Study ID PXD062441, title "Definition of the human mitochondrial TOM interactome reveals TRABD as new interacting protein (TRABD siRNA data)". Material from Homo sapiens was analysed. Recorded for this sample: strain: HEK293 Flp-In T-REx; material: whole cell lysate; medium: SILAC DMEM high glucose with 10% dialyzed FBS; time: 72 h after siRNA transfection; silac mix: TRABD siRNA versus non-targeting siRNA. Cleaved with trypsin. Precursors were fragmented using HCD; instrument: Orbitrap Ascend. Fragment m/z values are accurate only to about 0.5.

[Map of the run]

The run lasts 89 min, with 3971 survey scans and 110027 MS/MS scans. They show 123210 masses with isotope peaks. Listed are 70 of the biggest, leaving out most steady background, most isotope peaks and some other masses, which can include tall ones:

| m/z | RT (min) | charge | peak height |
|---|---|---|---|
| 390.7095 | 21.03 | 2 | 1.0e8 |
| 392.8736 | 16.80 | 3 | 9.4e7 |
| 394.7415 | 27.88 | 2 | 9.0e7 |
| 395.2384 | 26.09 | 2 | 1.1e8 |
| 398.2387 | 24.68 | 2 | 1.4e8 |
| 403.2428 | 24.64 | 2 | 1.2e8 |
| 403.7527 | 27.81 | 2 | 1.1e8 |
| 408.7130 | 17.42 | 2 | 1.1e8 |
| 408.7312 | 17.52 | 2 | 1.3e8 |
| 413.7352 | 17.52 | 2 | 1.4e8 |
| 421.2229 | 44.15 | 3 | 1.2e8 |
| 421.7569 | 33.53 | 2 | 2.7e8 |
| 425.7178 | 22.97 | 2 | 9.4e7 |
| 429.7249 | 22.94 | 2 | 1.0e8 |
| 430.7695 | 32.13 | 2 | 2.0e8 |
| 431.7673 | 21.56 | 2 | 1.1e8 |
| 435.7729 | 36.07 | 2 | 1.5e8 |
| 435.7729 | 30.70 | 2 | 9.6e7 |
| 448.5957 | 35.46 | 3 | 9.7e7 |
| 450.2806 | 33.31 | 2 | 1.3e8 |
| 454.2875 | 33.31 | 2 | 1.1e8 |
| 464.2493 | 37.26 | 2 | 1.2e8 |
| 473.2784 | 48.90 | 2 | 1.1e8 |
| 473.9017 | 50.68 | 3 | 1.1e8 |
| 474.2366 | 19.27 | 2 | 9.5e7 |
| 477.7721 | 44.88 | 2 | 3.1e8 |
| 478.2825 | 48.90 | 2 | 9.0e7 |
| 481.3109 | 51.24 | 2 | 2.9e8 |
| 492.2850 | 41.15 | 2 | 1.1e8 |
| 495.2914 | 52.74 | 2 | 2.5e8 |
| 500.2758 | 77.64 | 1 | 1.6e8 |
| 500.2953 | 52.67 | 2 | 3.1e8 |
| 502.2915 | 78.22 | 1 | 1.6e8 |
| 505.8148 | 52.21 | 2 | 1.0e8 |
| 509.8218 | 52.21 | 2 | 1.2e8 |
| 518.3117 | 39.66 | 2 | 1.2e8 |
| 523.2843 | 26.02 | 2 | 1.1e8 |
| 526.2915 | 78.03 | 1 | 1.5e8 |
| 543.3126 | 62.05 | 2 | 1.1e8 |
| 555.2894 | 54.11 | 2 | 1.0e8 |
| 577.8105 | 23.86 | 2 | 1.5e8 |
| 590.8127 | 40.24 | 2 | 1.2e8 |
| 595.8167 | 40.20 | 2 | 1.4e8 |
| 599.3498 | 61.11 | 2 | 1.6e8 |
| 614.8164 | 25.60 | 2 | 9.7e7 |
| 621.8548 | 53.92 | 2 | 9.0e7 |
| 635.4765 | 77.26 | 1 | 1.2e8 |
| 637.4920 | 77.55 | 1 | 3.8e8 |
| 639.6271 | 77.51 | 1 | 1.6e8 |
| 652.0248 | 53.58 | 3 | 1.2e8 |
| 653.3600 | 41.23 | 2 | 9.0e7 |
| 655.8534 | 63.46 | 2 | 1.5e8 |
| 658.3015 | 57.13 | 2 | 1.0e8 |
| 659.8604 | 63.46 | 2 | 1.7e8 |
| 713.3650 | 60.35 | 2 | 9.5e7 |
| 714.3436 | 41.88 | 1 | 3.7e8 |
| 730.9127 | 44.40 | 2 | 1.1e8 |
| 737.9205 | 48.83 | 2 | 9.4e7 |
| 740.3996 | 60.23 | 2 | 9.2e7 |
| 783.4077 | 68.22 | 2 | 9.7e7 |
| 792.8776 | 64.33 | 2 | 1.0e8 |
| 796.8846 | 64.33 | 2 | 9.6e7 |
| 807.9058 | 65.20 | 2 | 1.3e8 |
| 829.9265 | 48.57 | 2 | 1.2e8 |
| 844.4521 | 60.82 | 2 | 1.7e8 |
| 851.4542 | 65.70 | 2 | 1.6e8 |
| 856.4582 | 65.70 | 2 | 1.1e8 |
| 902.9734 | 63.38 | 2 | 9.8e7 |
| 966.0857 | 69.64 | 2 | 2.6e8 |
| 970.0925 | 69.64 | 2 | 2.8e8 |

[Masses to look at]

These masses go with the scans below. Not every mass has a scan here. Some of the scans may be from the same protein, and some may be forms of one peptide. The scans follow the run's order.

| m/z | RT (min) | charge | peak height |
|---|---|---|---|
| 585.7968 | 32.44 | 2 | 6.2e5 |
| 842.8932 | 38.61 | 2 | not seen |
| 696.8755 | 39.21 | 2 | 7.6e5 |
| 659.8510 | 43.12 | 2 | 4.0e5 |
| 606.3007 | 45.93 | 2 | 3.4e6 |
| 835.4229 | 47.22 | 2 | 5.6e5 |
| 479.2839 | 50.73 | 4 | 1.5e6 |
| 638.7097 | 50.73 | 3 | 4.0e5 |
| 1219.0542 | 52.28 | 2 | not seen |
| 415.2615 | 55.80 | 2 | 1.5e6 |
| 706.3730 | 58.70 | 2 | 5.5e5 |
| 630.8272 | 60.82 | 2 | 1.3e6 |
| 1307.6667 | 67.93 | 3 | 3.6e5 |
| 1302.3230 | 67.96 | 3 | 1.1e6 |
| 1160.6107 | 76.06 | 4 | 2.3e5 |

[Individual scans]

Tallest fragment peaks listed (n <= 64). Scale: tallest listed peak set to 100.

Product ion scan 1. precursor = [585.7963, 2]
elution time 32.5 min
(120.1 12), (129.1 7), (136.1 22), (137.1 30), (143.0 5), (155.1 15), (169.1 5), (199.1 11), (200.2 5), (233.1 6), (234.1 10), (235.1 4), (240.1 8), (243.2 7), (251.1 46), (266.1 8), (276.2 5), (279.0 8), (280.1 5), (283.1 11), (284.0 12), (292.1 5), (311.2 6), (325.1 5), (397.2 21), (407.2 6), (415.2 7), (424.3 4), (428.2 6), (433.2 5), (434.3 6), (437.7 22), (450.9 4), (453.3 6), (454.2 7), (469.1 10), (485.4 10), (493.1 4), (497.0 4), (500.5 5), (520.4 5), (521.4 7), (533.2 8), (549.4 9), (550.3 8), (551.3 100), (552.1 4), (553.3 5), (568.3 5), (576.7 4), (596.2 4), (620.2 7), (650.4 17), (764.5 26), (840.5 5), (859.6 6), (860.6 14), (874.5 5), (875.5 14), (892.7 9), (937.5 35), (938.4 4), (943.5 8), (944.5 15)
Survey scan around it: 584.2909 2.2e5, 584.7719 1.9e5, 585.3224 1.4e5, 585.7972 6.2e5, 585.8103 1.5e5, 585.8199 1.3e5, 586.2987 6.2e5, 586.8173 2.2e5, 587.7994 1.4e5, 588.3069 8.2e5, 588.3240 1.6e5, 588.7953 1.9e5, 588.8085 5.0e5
Explained peaks:
* 155.1 = y1 +K[Label:13C(6)15N(2)]
* 284.0 = y2 +E
* 397.2 = y3 +I
* 454.2 = y4 +G
* 551.3 = y5 +P
* 650.4 = y6 +V
* 764.5 = y7 +N
* 892.7 = y8 +Q
* 279.0 = b2 +DY
* 407.2 = b3 +Q
* 521.4 = b4 +N
* 620.2 = b5 +V
* 137.1 = y1-H2O
* 266.1 = y2-H2O
* 533.2 = y5-H2O
* 874.5 = y8-H2O
* 875.5 = y8-NH3
* 251.1 = a2
* 493.1 = a4
* 136.1 = Y immonium
* 552.1 = y5 isotope
Shortlist:
#1 DYQNVPGIEK[Label:13C(6)15N(2)] (confidence 0.99)
Source protein: Small ribosomal subunit protein uS15m (MRPS15, P82914)

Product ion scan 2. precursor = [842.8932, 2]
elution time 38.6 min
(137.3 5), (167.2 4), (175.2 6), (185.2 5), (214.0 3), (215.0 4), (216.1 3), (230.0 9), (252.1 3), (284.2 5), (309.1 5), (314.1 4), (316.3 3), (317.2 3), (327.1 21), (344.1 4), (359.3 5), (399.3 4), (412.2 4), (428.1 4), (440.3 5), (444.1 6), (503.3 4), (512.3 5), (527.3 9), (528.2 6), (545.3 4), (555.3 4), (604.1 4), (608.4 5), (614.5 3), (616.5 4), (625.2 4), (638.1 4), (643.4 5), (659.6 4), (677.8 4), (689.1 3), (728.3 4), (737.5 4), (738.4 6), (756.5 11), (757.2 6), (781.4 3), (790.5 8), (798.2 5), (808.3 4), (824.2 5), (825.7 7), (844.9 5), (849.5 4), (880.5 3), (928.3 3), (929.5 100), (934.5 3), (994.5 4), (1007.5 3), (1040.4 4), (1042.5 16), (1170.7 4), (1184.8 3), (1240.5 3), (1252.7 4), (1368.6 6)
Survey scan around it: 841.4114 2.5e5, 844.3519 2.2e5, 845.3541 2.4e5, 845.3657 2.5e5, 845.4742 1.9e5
Explained peaks:
* 185.2 = y1 +R[Label:13C(6)15N(4)]
* 444.1 = y3 +VC[Carbamidomethyl]
* 929.5 = y8
* 1042.5 = y9 +I
* 1170.7 = y10 +Q
* 1368.6 = y12 +PT
* 230.0 = b2 +ND
* 317.2 = b3 +S
* 643.4 = b6 +PTQ
* 756.5 = b7 +I
* 167.2 = y1-H2O
* 327.1 = y2-H2O
* 625.2 = b6-H2O
* 738.4 = b7-H2O
* 934.5 = b9-H2O
Shortlist:
#1 NDSPTQIPVSSDVC[Carbamidomethyl]R[Label:13C(6)15N(4)] (confidence 0.99)
Source protein: TBC1 domain family member 15 (TBC1D15, Q8TC07)

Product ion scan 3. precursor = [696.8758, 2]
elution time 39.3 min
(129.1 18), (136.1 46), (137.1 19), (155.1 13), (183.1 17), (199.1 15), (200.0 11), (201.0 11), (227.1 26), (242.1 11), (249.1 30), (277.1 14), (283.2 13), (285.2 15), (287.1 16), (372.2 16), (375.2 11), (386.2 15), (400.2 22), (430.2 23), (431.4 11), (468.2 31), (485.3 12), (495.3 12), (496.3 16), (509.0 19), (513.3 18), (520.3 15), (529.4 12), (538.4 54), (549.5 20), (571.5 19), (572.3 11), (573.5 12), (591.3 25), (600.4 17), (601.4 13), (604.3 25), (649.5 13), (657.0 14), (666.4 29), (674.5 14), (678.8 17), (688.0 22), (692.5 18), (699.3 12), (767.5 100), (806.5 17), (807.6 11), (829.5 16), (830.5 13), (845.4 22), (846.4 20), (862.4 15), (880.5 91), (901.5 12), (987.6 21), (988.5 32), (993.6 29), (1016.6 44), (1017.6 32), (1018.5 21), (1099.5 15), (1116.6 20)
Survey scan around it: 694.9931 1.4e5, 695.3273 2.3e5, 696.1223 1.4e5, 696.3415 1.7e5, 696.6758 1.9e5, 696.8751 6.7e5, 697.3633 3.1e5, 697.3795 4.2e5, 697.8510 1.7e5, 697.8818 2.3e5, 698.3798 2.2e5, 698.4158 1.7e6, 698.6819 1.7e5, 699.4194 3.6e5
Explained peaks:
* 538.4 = y5
* 666.4 = y6 +Q
* 767.5 = y7 +T
* 880.5 = y8 +L
* 993.6 = y9 +L
* 400.2 = b4
* 513.3 = b5 +L
* 520.3 = y5-H2O
* 495.3 = b5-H2O
* 496.3 = b5-NH3
* 372.2 = a4
* 485.3 = a5
* 688.0 = parent-H2O(2+)
Shortlist:
#1 LDGNLLTQPGQAR[Label:13C(6)15N(4)] (confidence 0.90)
Source protein: Tubulin-specific chaperone D (TBCD, Q9BTW9)

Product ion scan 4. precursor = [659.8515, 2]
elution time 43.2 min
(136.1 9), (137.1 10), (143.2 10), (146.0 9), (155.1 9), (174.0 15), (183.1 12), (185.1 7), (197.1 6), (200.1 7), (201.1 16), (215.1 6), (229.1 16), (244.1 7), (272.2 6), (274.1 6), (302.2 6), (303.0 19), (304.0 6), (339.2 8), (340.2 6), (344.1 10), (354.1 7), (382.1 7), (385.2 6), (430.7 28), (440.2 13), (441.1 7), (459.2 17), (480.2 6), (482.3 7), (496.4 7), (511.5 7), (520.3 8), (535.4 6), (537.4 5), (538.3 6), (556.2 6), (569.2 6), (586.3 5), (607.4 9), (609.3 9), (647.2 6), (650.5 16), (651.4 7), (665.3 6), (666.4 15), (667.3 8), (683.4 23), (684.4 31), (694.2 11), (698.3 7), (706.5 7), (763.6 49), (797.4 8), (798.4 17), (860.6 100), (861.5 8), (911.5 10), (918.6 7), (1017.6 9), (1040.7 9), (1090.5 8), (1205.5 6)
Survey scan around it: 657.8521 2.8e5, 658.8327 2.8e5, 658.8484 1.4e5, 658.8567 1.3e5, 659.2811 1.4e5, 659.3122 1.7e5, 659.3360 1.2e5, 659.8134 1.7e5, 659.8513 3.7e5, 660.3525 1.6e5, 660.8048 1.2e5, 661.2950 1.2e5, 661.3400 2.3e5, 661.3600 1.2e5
Explained peaks:
* 155.1 = y1 +K[Label:13C(6)15N(2)]
* 482.3 = y4 +TLL
* 666.4 = y6 +PS
* 763.6 = y7 +P
* 860.6 = y8 +P
* 430.7 = y8(2+)
* 1090.5 = y10 +DD
* 229.1 = b2 +LD
* 344.1 = b3 +D
* 459.2 = b4 +D
* 556.2 = b5 +P
* 137.1 = y1-H2O
* 538.3 = b5-H2O
* 201.1 = a2
* 667.3 = y6 isotope
* 861.5 = y8 isotope
Shortlist:
#1 LDDDPPPSTLLK[Label:13C(6)15N(2)] (confidence 0.99)
Source protein: Small ribosomal subunit protein uS15m (MRPS15, P82914)

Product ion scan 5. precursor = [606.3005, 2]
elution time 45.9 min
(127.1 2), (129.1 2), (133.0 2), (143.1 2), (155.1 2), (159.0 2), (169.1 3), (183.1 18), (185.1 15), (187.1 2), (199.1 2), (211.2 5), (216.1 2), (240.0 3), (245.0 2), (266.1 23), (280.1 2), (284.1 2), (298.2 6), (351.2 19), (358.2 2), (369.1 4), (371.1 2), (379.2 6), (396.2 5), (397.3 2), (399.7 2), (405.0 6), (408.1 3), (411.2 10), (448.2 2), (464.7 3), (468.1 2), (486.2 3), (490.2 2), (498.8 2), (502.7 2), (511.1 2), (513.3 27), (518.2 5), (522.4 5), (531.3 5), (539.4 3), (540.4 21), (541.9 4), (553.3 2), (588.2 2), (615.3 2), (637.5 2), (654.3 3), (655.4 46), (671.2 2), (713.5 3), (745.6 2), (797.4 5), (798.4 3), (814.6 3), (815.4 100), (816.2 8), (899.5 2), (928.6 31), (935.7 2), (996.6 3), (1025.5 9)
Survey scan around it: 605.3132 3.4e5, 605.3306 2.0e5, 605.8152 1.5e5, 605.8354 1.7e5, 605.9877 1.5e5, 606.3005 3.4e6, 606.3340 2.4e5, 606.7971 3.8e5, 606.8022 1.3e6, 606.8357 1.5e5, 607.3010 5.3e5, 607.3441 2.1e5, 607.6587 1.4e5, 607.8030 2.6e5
Explained peaks:
* 185.1 = y1 +R[Label:13C(6)15N(4)]
* 298.2 = y2 +I
* 411.2 = y3 +L
* 540.4 = y4 +E
* 655.4 = y5 +D
* 815.4 = y6 +C[Carbamidomethyl]
* 928.6 = y7 +L
* 1025.5 = y8 +P
* 513.3 = y8(2+)
* 541.9 = y9(2+) +G
* 187.1 = b2 +EG
* 522.4 = y4-H2O
* 797.4 = y6-H2O
* 169.1 = b2-H2O
* 266.1 = b3-H2O
* 379.2 = b4-H2O
* 654.3 = b6-H2O
* 159.0 = a2
* 369.1 = a4
* 816.2 = y6 isotope
Shortlist:
#1 EGPLC[Carbamidomethyl]DELIR[Label:13C(6)15N(4)] (confidence 0.99)
Source protein: 116 kDa U5 small nuclear ribonucleoprotein component (EFTUD2, Q15029)

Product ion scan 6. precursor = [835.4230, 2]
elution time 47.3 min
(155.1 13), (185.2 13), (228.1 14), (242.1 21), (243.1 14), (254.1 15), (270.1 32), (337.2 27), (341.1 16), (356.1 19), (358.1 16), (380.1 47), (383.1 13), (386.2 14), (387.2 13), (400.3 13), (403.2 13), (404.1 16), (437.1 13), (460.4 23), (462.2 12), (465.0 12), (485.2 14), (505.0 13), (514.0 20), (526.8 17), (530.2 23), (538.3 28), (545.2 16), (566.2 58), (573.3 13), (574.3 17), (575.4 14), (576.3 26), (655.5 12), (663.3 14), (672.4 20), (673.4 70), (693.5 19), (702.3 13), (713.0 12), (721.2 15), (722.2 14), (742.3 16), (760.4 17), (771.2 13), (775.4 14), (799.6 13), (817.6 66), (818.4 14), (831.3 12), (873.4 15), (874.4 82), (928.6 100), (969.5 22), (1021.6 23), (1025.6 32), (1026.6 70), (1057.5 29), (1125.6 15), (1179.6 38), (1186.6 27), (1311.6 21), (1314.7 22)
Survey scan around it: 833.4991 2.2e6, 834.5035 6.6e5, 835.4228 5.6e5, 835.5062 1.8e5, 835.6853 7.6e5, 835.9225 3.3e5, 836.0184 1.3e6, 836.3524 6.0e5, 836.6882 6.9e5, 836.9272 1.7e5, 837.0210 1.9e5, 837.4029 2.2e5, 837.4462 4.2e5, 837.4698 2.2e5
Explained peaks:
* 185.2 = y1 +R[Label:13C(6)15N(4)]
* 831.3 = y7
* 928.6 = y8 +P
* 465.0 = y8(2+)
* 1057.5 = y9 +E
* 1186.6 = y10 +E
* 1314.7 = y11 +Q
* 228.1 = b2 +IN
* 356.1 = b3 +Q
* 742.3 = b6 +QEE
* 1025.6 = b9-H2O
Shortlist:
#1 INQQEEPGFEVITR[Label:13C(6)15N(4)] (confidence 0.99)
Source protein: TBC1 domain family member 15 (TBC1D15, Q8TC07)

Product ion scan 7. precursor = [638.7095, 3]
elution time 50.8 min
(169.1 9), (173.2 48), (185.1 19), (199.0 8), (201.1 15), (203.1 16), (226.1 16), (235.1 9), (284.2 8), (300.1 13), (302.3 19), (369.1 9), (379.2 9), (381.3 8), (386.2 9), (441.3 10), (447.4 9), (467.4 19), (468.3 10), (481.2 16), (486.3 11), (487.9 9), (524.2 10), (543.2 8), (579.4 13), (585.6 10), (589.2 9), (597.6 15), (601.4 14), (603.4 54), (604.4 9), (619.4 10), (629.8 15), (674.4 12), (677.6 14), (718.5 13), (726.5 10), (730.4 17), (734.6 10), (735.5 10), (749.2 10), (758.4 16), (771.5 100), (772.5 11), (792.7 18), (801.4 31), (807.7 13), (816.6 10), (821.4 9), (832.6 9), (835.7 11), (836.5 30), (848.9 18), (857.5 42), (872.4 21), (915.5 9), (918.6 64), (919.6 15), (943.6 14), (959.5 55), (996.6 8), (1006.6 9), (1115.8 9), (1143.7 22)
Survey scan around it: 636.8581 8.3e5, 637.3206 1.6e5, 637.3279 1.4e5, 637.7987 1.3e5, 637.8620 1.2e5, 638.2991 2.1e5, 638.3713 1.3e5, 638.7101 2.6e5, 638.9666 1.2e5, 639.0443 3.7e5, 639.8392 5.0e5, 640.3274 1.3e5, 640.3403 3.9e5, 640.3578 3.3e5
Explained peaks:
* 185.1 = y1 +R[Label:13C(6)15N(4)]
* 369.1 = y3 +LA
* 603.4 = y5 +PH
* 302.3 = y5(2+)
* 674.4 = y6 +A
* 771.5 = y7 +P
* 996.6 = y9 +PQ
* 857.5 = y15(2+)
* 201.1 = b2 +SI
* 300.1 = b3 +V
* 579.4 = b5 +IR[Label:13C(6)15N(4)]
* 918.6 = b8 +PLE
* 1143.7 = b10 +PQ
* 173.2 = a2
* 604.4 = y5 isotope
* 772.5 = y7 isotope
* 919.6 = b8 isotope
Shortlist:
#1 SIVIR[Label:13C(6)15N(4)]PLEPQPAPHLAR[Label:13C(6)15N(4)] (confidence 0.99)
Source protein: 116 kDa U5 small nuclear ribonucleoprotein component (EFTUD2, Q15029)

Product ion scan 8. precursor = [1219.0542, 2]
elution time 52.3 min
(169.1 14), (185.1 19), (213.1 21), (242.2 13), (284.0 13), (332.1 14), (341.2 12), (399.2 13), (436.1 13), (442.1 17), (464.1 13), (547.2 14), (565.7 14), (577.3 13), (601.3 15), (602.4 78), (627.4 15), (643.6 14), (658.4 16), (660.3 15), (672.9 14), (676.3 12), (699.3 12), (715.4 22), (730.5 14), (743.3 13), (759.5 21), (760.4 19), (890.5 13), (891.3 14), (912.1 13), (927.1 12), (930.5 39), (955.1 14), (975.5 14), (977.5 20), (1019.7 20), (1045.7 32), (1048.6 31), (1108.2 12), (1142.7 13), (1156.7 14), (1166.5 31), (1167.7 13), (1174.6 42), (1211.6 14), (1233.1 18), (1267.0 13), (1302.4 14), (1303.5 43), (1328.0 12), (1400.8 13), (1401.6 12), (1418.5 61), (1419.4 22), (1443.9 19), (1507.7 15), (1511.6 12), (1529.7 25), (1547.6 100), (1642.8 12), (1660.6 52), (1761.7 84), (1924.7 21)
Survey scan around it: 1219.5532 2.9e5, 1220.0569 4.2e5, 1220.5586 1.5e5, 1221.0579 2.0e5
Explained peaks:
* 341.2 = y3 +VGR[Label:13C(6)15N(4)]
* 442.1 = y4 +T
* 602.4 = y5 +C[Carbamidomethyl]
* 715.4 = y6 +I
* 930.5 = y8 +SQ
* 1045.7 = y9 +D
* 1174.6 = y10 +E
* 1303.5 = y11 +E
* 1418.5 = y12 +D
* 1547.6 = y13 +E
* 1660.6 = y14 +L
* 1761.7 = y15 +T
* 1924.7 = y16 +Y
* 213.1 = b2 +VL
* 399.2 = b4 +GE
* 676.3 = b6 +NY
* 890.5 = b8 +TL
* 1507.7 = b13
* 1529.7 = y13-H2O
* 658.4 = b6-H2O
* 759.5 = b7-H2O
* 185.1 = y1 or a2
* 242.2 = y2 or a3
* 1019.7 = b9 or y17(2+)
* 1419.4 = y12 isotope
Shortlist:
#1 VLGENYTLEDEEDSQIC[Carbamidomethyl]TVGR[Label:13C(6)15N(4)] (confidence 0.99)
Source protein: 116 kDa U5 small nuclear ribonucleoprotein component (EFTUD2, Q15029)

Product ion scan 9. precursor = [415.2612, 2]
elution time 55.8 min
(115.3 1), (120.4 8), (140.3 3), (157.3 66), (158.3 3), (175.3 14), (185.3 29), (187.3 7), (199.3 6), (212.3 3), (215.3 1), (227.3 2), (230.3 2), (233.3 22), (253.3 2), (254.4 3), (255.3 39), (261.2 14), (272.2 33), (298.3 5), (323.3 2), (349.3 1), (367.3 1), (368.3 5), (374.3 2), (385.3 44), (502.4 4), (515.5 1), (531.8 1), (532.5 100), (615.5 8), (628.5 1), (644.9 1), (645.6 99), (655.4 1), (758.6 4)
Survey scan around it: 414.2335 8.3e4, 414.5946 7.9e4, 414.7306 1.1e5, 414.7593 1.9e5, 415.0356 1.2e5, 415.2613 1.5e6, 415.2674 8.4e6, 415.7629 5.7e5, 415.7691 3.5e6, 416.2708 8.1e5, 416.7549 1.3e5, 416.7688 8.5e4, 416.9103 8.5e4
Explained peaks:
* 532.5 = y4
* 645.6 = y5 +I
* 385.3 = b4
* 368.3 = b4-NH3
* 157.3 = a2
* 185.3 = y1 or b2
* 120.4 = F immonium
Shortlist:
#1 LAISFLR[Label:13C(6)15N(4)] (confidence 0.98)
Source protein: Endothelial PAS domain-containing protein 1 (EPAS1, Q99814)

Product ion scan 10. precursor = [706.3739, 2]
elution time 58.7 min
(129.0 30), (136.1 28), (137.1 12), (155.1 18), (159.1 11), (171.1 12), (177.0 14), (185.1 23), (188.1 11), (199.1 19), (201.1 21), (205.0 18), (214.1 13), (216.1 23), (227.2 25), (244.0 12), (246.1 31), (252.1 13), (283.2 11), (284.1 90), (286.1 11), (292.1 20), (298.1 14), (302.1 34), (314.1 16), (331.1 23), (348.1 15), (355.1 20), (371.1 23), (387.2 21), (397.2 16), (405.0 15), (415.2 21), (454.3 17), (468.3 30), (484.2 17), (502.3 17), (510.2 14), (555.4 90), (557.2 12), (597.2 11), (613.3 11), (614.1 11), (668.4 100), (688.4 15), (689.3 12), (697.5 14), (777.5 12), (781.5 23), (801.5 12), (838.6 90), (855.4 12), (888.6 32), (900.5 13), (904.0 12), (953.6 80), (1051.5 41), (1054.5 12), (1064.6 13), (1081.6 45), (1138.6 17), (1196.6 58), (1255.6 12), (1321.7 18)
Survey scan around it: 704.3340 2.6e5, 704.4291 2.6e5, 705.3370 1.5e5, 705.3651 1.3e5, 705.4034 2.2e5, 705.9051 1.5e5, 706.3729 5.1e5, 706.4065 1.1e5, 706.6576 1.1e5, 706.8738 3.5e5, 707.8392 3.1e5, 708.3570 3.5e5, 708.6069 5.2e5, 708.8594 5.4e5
Explained peaks:
* 185.1 = y1 +R[Label:13C(6)15N(4)]
* 298.1 = y2 +L
* 468.3 = y4 +GI
* 555.4 = y5 +S
* 668.4 = y6 +I
* 781.5 = y7 +L
* 838.6 = y8 +G
* 953.6 = y9 +D
* 1081.6 = y10 +Q
* 1196.6 = y11 +D
* 216.1 = b2 +TN
* 331.1 = b3 +D
* 1064.6 = y10-NH3
* 199.1 = b2-NH3
* 314.1 = b3-NH3
* 557.2 = b5-NH3
* 614.1 = b6-NH3
* 188.1 = a2
* 697.5 = parent-H2O(2+)
Shortlist:
#1 TNDQDGLISGILR[Label:13C(6)15N(4)] (confidence 0.99)
Source protein: TBC1 domain family member 15 (TBC1D15, Q8TC07)

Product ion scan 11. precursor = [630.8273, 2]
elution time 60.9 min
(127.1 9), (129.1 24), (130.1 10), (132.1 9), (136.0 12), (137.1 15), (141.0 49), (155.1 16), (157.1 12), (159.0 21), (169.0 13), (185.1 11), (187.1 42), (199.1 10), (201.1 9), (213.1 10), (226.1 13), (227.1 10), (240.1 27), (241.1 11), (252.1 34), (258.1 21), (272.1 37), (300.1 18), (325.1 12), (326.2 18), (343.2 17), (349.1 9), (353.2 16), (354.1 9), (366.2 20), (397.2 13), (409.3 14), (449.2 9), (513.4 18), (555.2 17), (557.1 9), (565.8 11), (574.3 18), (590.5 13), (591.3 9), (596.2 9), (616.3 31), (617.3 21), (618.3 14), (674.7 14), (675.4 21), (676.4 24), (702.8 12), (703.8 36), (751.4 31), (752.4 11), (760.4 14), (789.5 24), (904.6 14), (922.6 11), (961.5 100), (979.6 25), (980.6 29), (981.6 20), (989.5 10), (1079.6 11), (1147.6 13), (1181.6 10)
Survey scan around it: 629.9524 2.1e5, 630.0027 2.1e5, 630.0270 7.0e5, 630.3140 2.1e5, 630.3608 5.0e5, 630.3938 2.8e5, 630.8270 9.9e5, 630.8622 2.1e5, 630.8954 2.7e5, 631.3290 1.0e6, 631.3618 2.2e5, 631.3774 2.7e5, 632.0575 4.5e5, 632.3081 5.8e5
Explained peaks:
* 155.1 = y1 +K[Label:13C(6)15N(2)]
* 252.1 = y2 +P
* 366.2 = y3 +N
* 513.4 = y4 +F
* 676.4 = y5 +Y
* 789.5 = y6 +I
* 904.6 = y7 +D
* 961.5 = y8 +G
* 1147.6 = y9 +W
* 574.3 = y9(2+)
* 300.1 = b2 +LW
* 137.1 = y1-H2O
* 272.1 = a2
* 136.0 = Y immonium
* 159.0 = W immonium
Shortlist:
#1 LWGDIYFNPK[Label:13C(6)15N(2)] (confidence 0.99)
Source protein: 116 kDa U5 small nuclear ribonucleoprotein component (EFTUD2, Q15029)

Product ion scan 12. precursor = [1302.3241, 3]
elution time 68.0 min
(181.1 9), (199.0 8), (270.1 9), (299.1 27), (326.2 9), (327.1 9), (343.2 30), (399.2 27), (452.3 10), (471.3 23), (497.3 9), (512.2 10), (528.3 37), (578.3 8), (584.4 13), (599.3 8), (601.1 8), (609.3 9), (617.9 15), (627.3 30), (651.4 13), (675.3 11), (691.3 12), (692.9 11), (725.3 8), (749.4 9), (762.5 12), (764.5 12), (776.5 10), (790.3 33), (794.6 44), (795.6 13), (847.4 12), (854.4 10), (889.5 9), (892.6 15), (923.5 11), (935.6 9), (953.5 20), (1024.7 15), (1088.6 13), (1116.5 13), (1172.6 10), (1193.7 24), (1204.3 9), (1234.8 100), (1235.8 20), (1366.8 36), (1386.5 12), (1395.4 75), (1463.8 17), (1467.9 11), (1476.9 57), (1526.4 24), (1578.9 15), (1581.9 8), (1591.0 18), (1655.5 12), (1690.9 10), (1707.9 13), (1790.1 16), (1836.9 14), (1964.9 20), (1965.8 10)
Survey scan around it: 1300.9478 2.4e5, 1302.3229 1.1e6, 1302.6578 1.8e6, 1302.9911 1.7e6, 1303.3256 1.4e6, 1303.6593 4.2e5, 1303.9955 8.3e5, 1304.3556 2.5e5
Explained peaks:
* 343.2 = y3 +PVK
* 471.3 = y4 +K
* 584.4 = y5 +I
* 794.6 = y7 +PI
* 923.5 = y8 +E
* 1024.7 = y9 +T
* 1234.8 = y11 +PL
* 617.9 = y11(2+)
* 1463.8 = y13 +TQ
* 1578.9 = y14 +D
* 790.3 = y14(2+)
* 1707.9 = y15 +E
* 1836.9 = y16 +E
* 1964.9 = y17 +Q
* 1204.3 = y21(2+)
* 1366.8 = y24(2+) +PEV
* 1395.4 = y25(2+) +G
* 1476.9 = y26(2+) +Y
* 1526.4 = y27(2+) +V
* 1591.0 = y28(2+) +E
* 1655.5 = y29(2+) +E
* 1790.1 = y32(2+) +PTA
* 1193.7 = y32(3+)
* 725.3 = b6
* 854.4 = b7 +E
* 953.5 = b8 +V
* 1116.5 = b9 +Y
* 326.2 = y3-NH3
* 776.5 = y7-H2O
* 1467.9 = y26-H2O(2+)
* 1581.9 = y28-H2O(2+)
* 578.3 = b5-H2O
* 299.1 = a2
* 497.3 = a4
* 1690.9 = y30(2+) or y15-NH3
* 795.6 = y7 isotope
* 1235.8 = y11 isotope
* 1965.8 = y17 isotope
Shortlist:
#1 YYPTAEEVYGPEVETIVQEEDTQPLTEPIIKPVK (confidence 0.99)
Source protein: 116 kDa U5 small nuclear ribonucleoprotein component (EFTUD2, Q15029)

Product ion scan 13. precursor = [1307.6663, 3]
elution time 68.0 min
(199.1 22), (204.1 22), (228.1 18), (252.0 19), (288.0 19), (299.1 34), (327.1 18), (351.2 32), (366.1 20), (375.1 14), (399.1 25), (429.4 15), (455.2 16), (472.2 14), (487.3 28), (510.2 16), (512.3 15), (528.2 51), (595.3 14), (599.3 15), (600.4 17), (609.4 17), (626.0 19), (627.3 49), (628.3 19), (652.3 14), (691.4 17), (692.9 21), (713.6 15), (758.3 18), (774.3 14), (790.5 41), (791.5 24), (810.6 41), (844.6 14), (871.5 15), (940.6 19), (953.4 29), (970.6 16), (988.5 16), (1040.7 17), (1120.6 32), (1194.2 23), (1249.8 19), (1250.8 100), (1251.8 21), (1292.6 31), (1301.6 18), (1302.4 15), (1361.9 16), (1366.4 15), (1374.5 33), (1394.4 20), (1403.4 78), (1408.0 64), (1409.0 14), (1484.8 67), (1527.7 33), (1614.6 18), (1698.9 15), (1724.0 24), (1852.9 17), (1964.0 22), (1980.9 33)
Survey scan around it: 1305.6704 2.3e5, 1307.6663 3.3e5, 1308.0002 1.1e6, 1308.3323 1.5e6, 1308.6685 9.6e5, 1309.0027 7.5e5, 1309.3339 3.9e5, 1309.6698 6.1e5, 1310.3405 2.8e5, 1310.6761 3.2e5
Against scan 12, this peptide measures about 16.03 Da heavier. Shared peaks include scan 12's b8. Shifted by that mass, divided by the ion's charge: that scan's y4 to 487.3, y5 to 600.4, y7 to 810.6, y11 to 1250.8, y11(2+) to 626.0.
Explained peaks:
* 351.2 = y3 +PVK[Label:13C(6)15N(2)]
* 487.3 = y4 +K[Label:13C(6)15N(2)]
* 600.4 = y5 +I
* 713.6 = y6 +I
* 810.6 = y7 +P
* 1250.8 = y11
* 626.0 = y11(2+)
* 1724.0 = y15
* 1852.9 = y16 +E
* 1980.9 = y17 +Q
* 1374.5 = y24(2+)
* 1403.4 = y25(2+) +G
* 1484.8 = y26(2+) +Y
* 1698.9 = y30(2+)
* 327.1 = b2 +YY
* 953.4 = b8
* 1361.9 = y12-NH3
* 1964.0 = y17-NH3
* 1394.4 = y25-H2O(2+)
* 299.1 = a2
* 1040.7 = y9 or y18(2+)
* 1301.6 = parent-H2O(3+)
* 1251.8 = y11 isotope
Shortlist:
#1 YYPTAEEVYGPEVETIVQEEDTQPLTEPIIK[Label:13C(6)15N(2)]PVK[Label:13C(6)15N(2)] (confidence 0.90)
Source protein: 116 kDa U5 small nuclear ribonucleoprotein component (EFTUD2, Q15029)

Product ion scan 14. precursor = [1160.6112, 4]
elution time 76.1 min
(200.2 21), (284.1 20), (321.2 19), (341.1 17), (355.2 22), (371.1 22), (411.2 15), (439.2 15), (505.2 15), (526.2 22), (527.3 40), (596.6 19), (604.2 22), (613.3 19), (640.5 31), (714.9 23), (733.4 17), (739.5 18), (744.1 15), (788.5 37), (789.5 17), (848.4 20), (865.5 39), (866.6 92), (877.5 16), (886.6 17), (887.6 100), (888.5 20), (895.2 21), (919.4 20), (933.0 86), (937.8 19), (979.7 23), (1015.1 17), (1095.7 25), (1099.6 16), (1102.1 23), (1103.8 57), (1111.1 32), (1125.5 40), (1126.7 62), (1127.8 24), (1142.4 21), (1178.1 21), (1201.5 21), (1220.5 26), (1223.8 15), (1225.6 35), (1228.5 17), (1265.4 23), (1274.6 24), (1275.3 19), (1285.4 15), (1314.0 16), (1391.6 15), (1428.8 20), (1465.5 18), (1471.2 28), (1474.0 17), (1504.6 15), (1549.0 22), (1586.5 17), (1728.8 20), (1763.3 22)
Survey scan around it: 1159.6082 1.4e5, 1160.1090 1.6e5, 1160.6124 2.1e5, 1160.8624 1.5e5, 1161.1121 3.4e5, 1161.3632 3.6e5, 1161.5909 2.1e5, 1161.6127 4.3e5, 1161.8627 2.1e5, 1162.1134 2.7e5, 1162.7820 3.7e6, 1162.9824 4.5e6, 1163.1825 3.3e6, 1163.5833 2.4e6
Explained peaks:
* 321.2 = y2 +K[Label:13C(6)15N(2)]R[Label:13C(6)15N(4)]
* 866.6 = y7
* 979.7 = y8 +L
* 1126.7 = y9 +F
* 1225.6 = y10 +V
* 933.0 = y16(2+)
* 1015.1 = y26(3+)
* 1586.5 = y27(2+) +E
* 848.4 = y7-H2O
* 200.2 = a2
* 1127.8 = y9 isotope
Shortlist:
#1 NIPPYFVALVPQEEELDDQK[Label:13C(6)15N(2)]IQVTPPGFQLVFLPFADDK[Label:13C(6)15N(2)]R[Label:13C(6)15N(4)] (confidence 0.90)
Source protein: X-ray repair cross-complementing protein 6 (XRCC6, P12956)

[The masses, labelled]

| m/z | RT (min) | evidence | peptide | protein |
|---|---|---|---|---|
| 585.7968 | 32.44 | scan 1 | DYQNVPGIEK[Label:13C(6)15N(2)] | MRPS15 |
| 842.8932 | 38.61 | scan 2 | NDSPTQIPVSSDVC[Carbamidomethyl]R[Label:13C(6)15N(4)] | TBC1D15 |
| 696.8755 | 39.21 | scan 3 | LDGNLLTQPGQAR[Label:13C(6)15N(4)] | TBCD |
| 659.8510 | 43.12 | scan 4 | LDDDPPPSTLLK[Label:13C(6)15N(2)] | MRPS15 |
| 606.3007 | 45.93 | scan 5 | EGPLC[Carbamidomethyl]DELIR[Label:13C(6)15N(4)] | EFTUD2 |
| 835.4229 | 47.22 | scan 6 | INQQEEPGFEVITR[Label:13C(6)15N(4)] | TBC1D15 |
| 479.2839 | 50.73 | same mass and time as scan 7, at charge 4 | SIVIR[Label:13C(6)15N(4)]PLEPQPAPHLAR[Label:13C(6)15N(4)] | EFTUD2 |
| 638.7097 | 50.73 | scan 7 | SIVIR[Label:13C(6)15N(4)]PLEPQPAPHLAR[Label:13C(6)15N(4)] | EFTUD2 |
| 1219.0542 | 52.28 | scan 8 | VLGENYTLEDEEDSQIC[Carbamidomethyl]TVGR[Label:13C(6)15N(4)] | EFTUD2 |
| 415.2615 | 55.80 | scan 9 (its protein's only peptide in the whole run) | LAISFLR[Label:13C(6)15N(4)] | EPAS1 (rests on one peptide) |
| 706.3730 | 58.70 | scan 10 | TNDQDGLISGILR[Label:13C(6)15N(4)] | TBC1D15 |
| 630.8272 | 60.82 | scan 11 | LWGDIYFNPK[Label:13C(6)15N(2)] | EFTUD2 |
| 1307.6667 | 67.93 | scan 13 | YYPTAEEVYGPEVETIVQEEDTQPLTEPIIK[Label:13C(6)15N(2)]PVK[Label:13C(6)15N(2)] | EFTUD2 |
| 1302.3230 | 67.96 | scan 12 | YYPTAEEVYGPEVETIVQEEDTQPLTEPIIKPVK | EFTUD2 |
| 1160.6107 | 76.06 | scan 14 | NIPPYFVALVPQEEELDDQK[Label:13C(6)15N(2)]IQVTPPGFQLVFLPFADDK[Label:13C(6)15N(2)]R[Label:13C(6)15N(4)] | XRCC6 |

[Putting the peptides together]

- Scans 1 and 4: 2 peptides of Small ribosomal subunit protein uS15m (MRPS15, P82914). These scans cover residues 63-84 of its 257 residues.
- Scans 2, 6 and 10: 3 peptides of TBC1 domain family member 15 (TBC1D15, Q8TC07). These scans cover residues 27-39, 289-302 and 673-687 of its 691 residues.
- Scans 5, 7, 8, 11, 12 and 13: 5 peptides of 116 kDa U5 small nuclear ribonucleoprotein component (EFTUD2, Q15029). These scans cover residues 65-98, 343-352, 509-529, 776-785 and 915-931 of its 972 residues.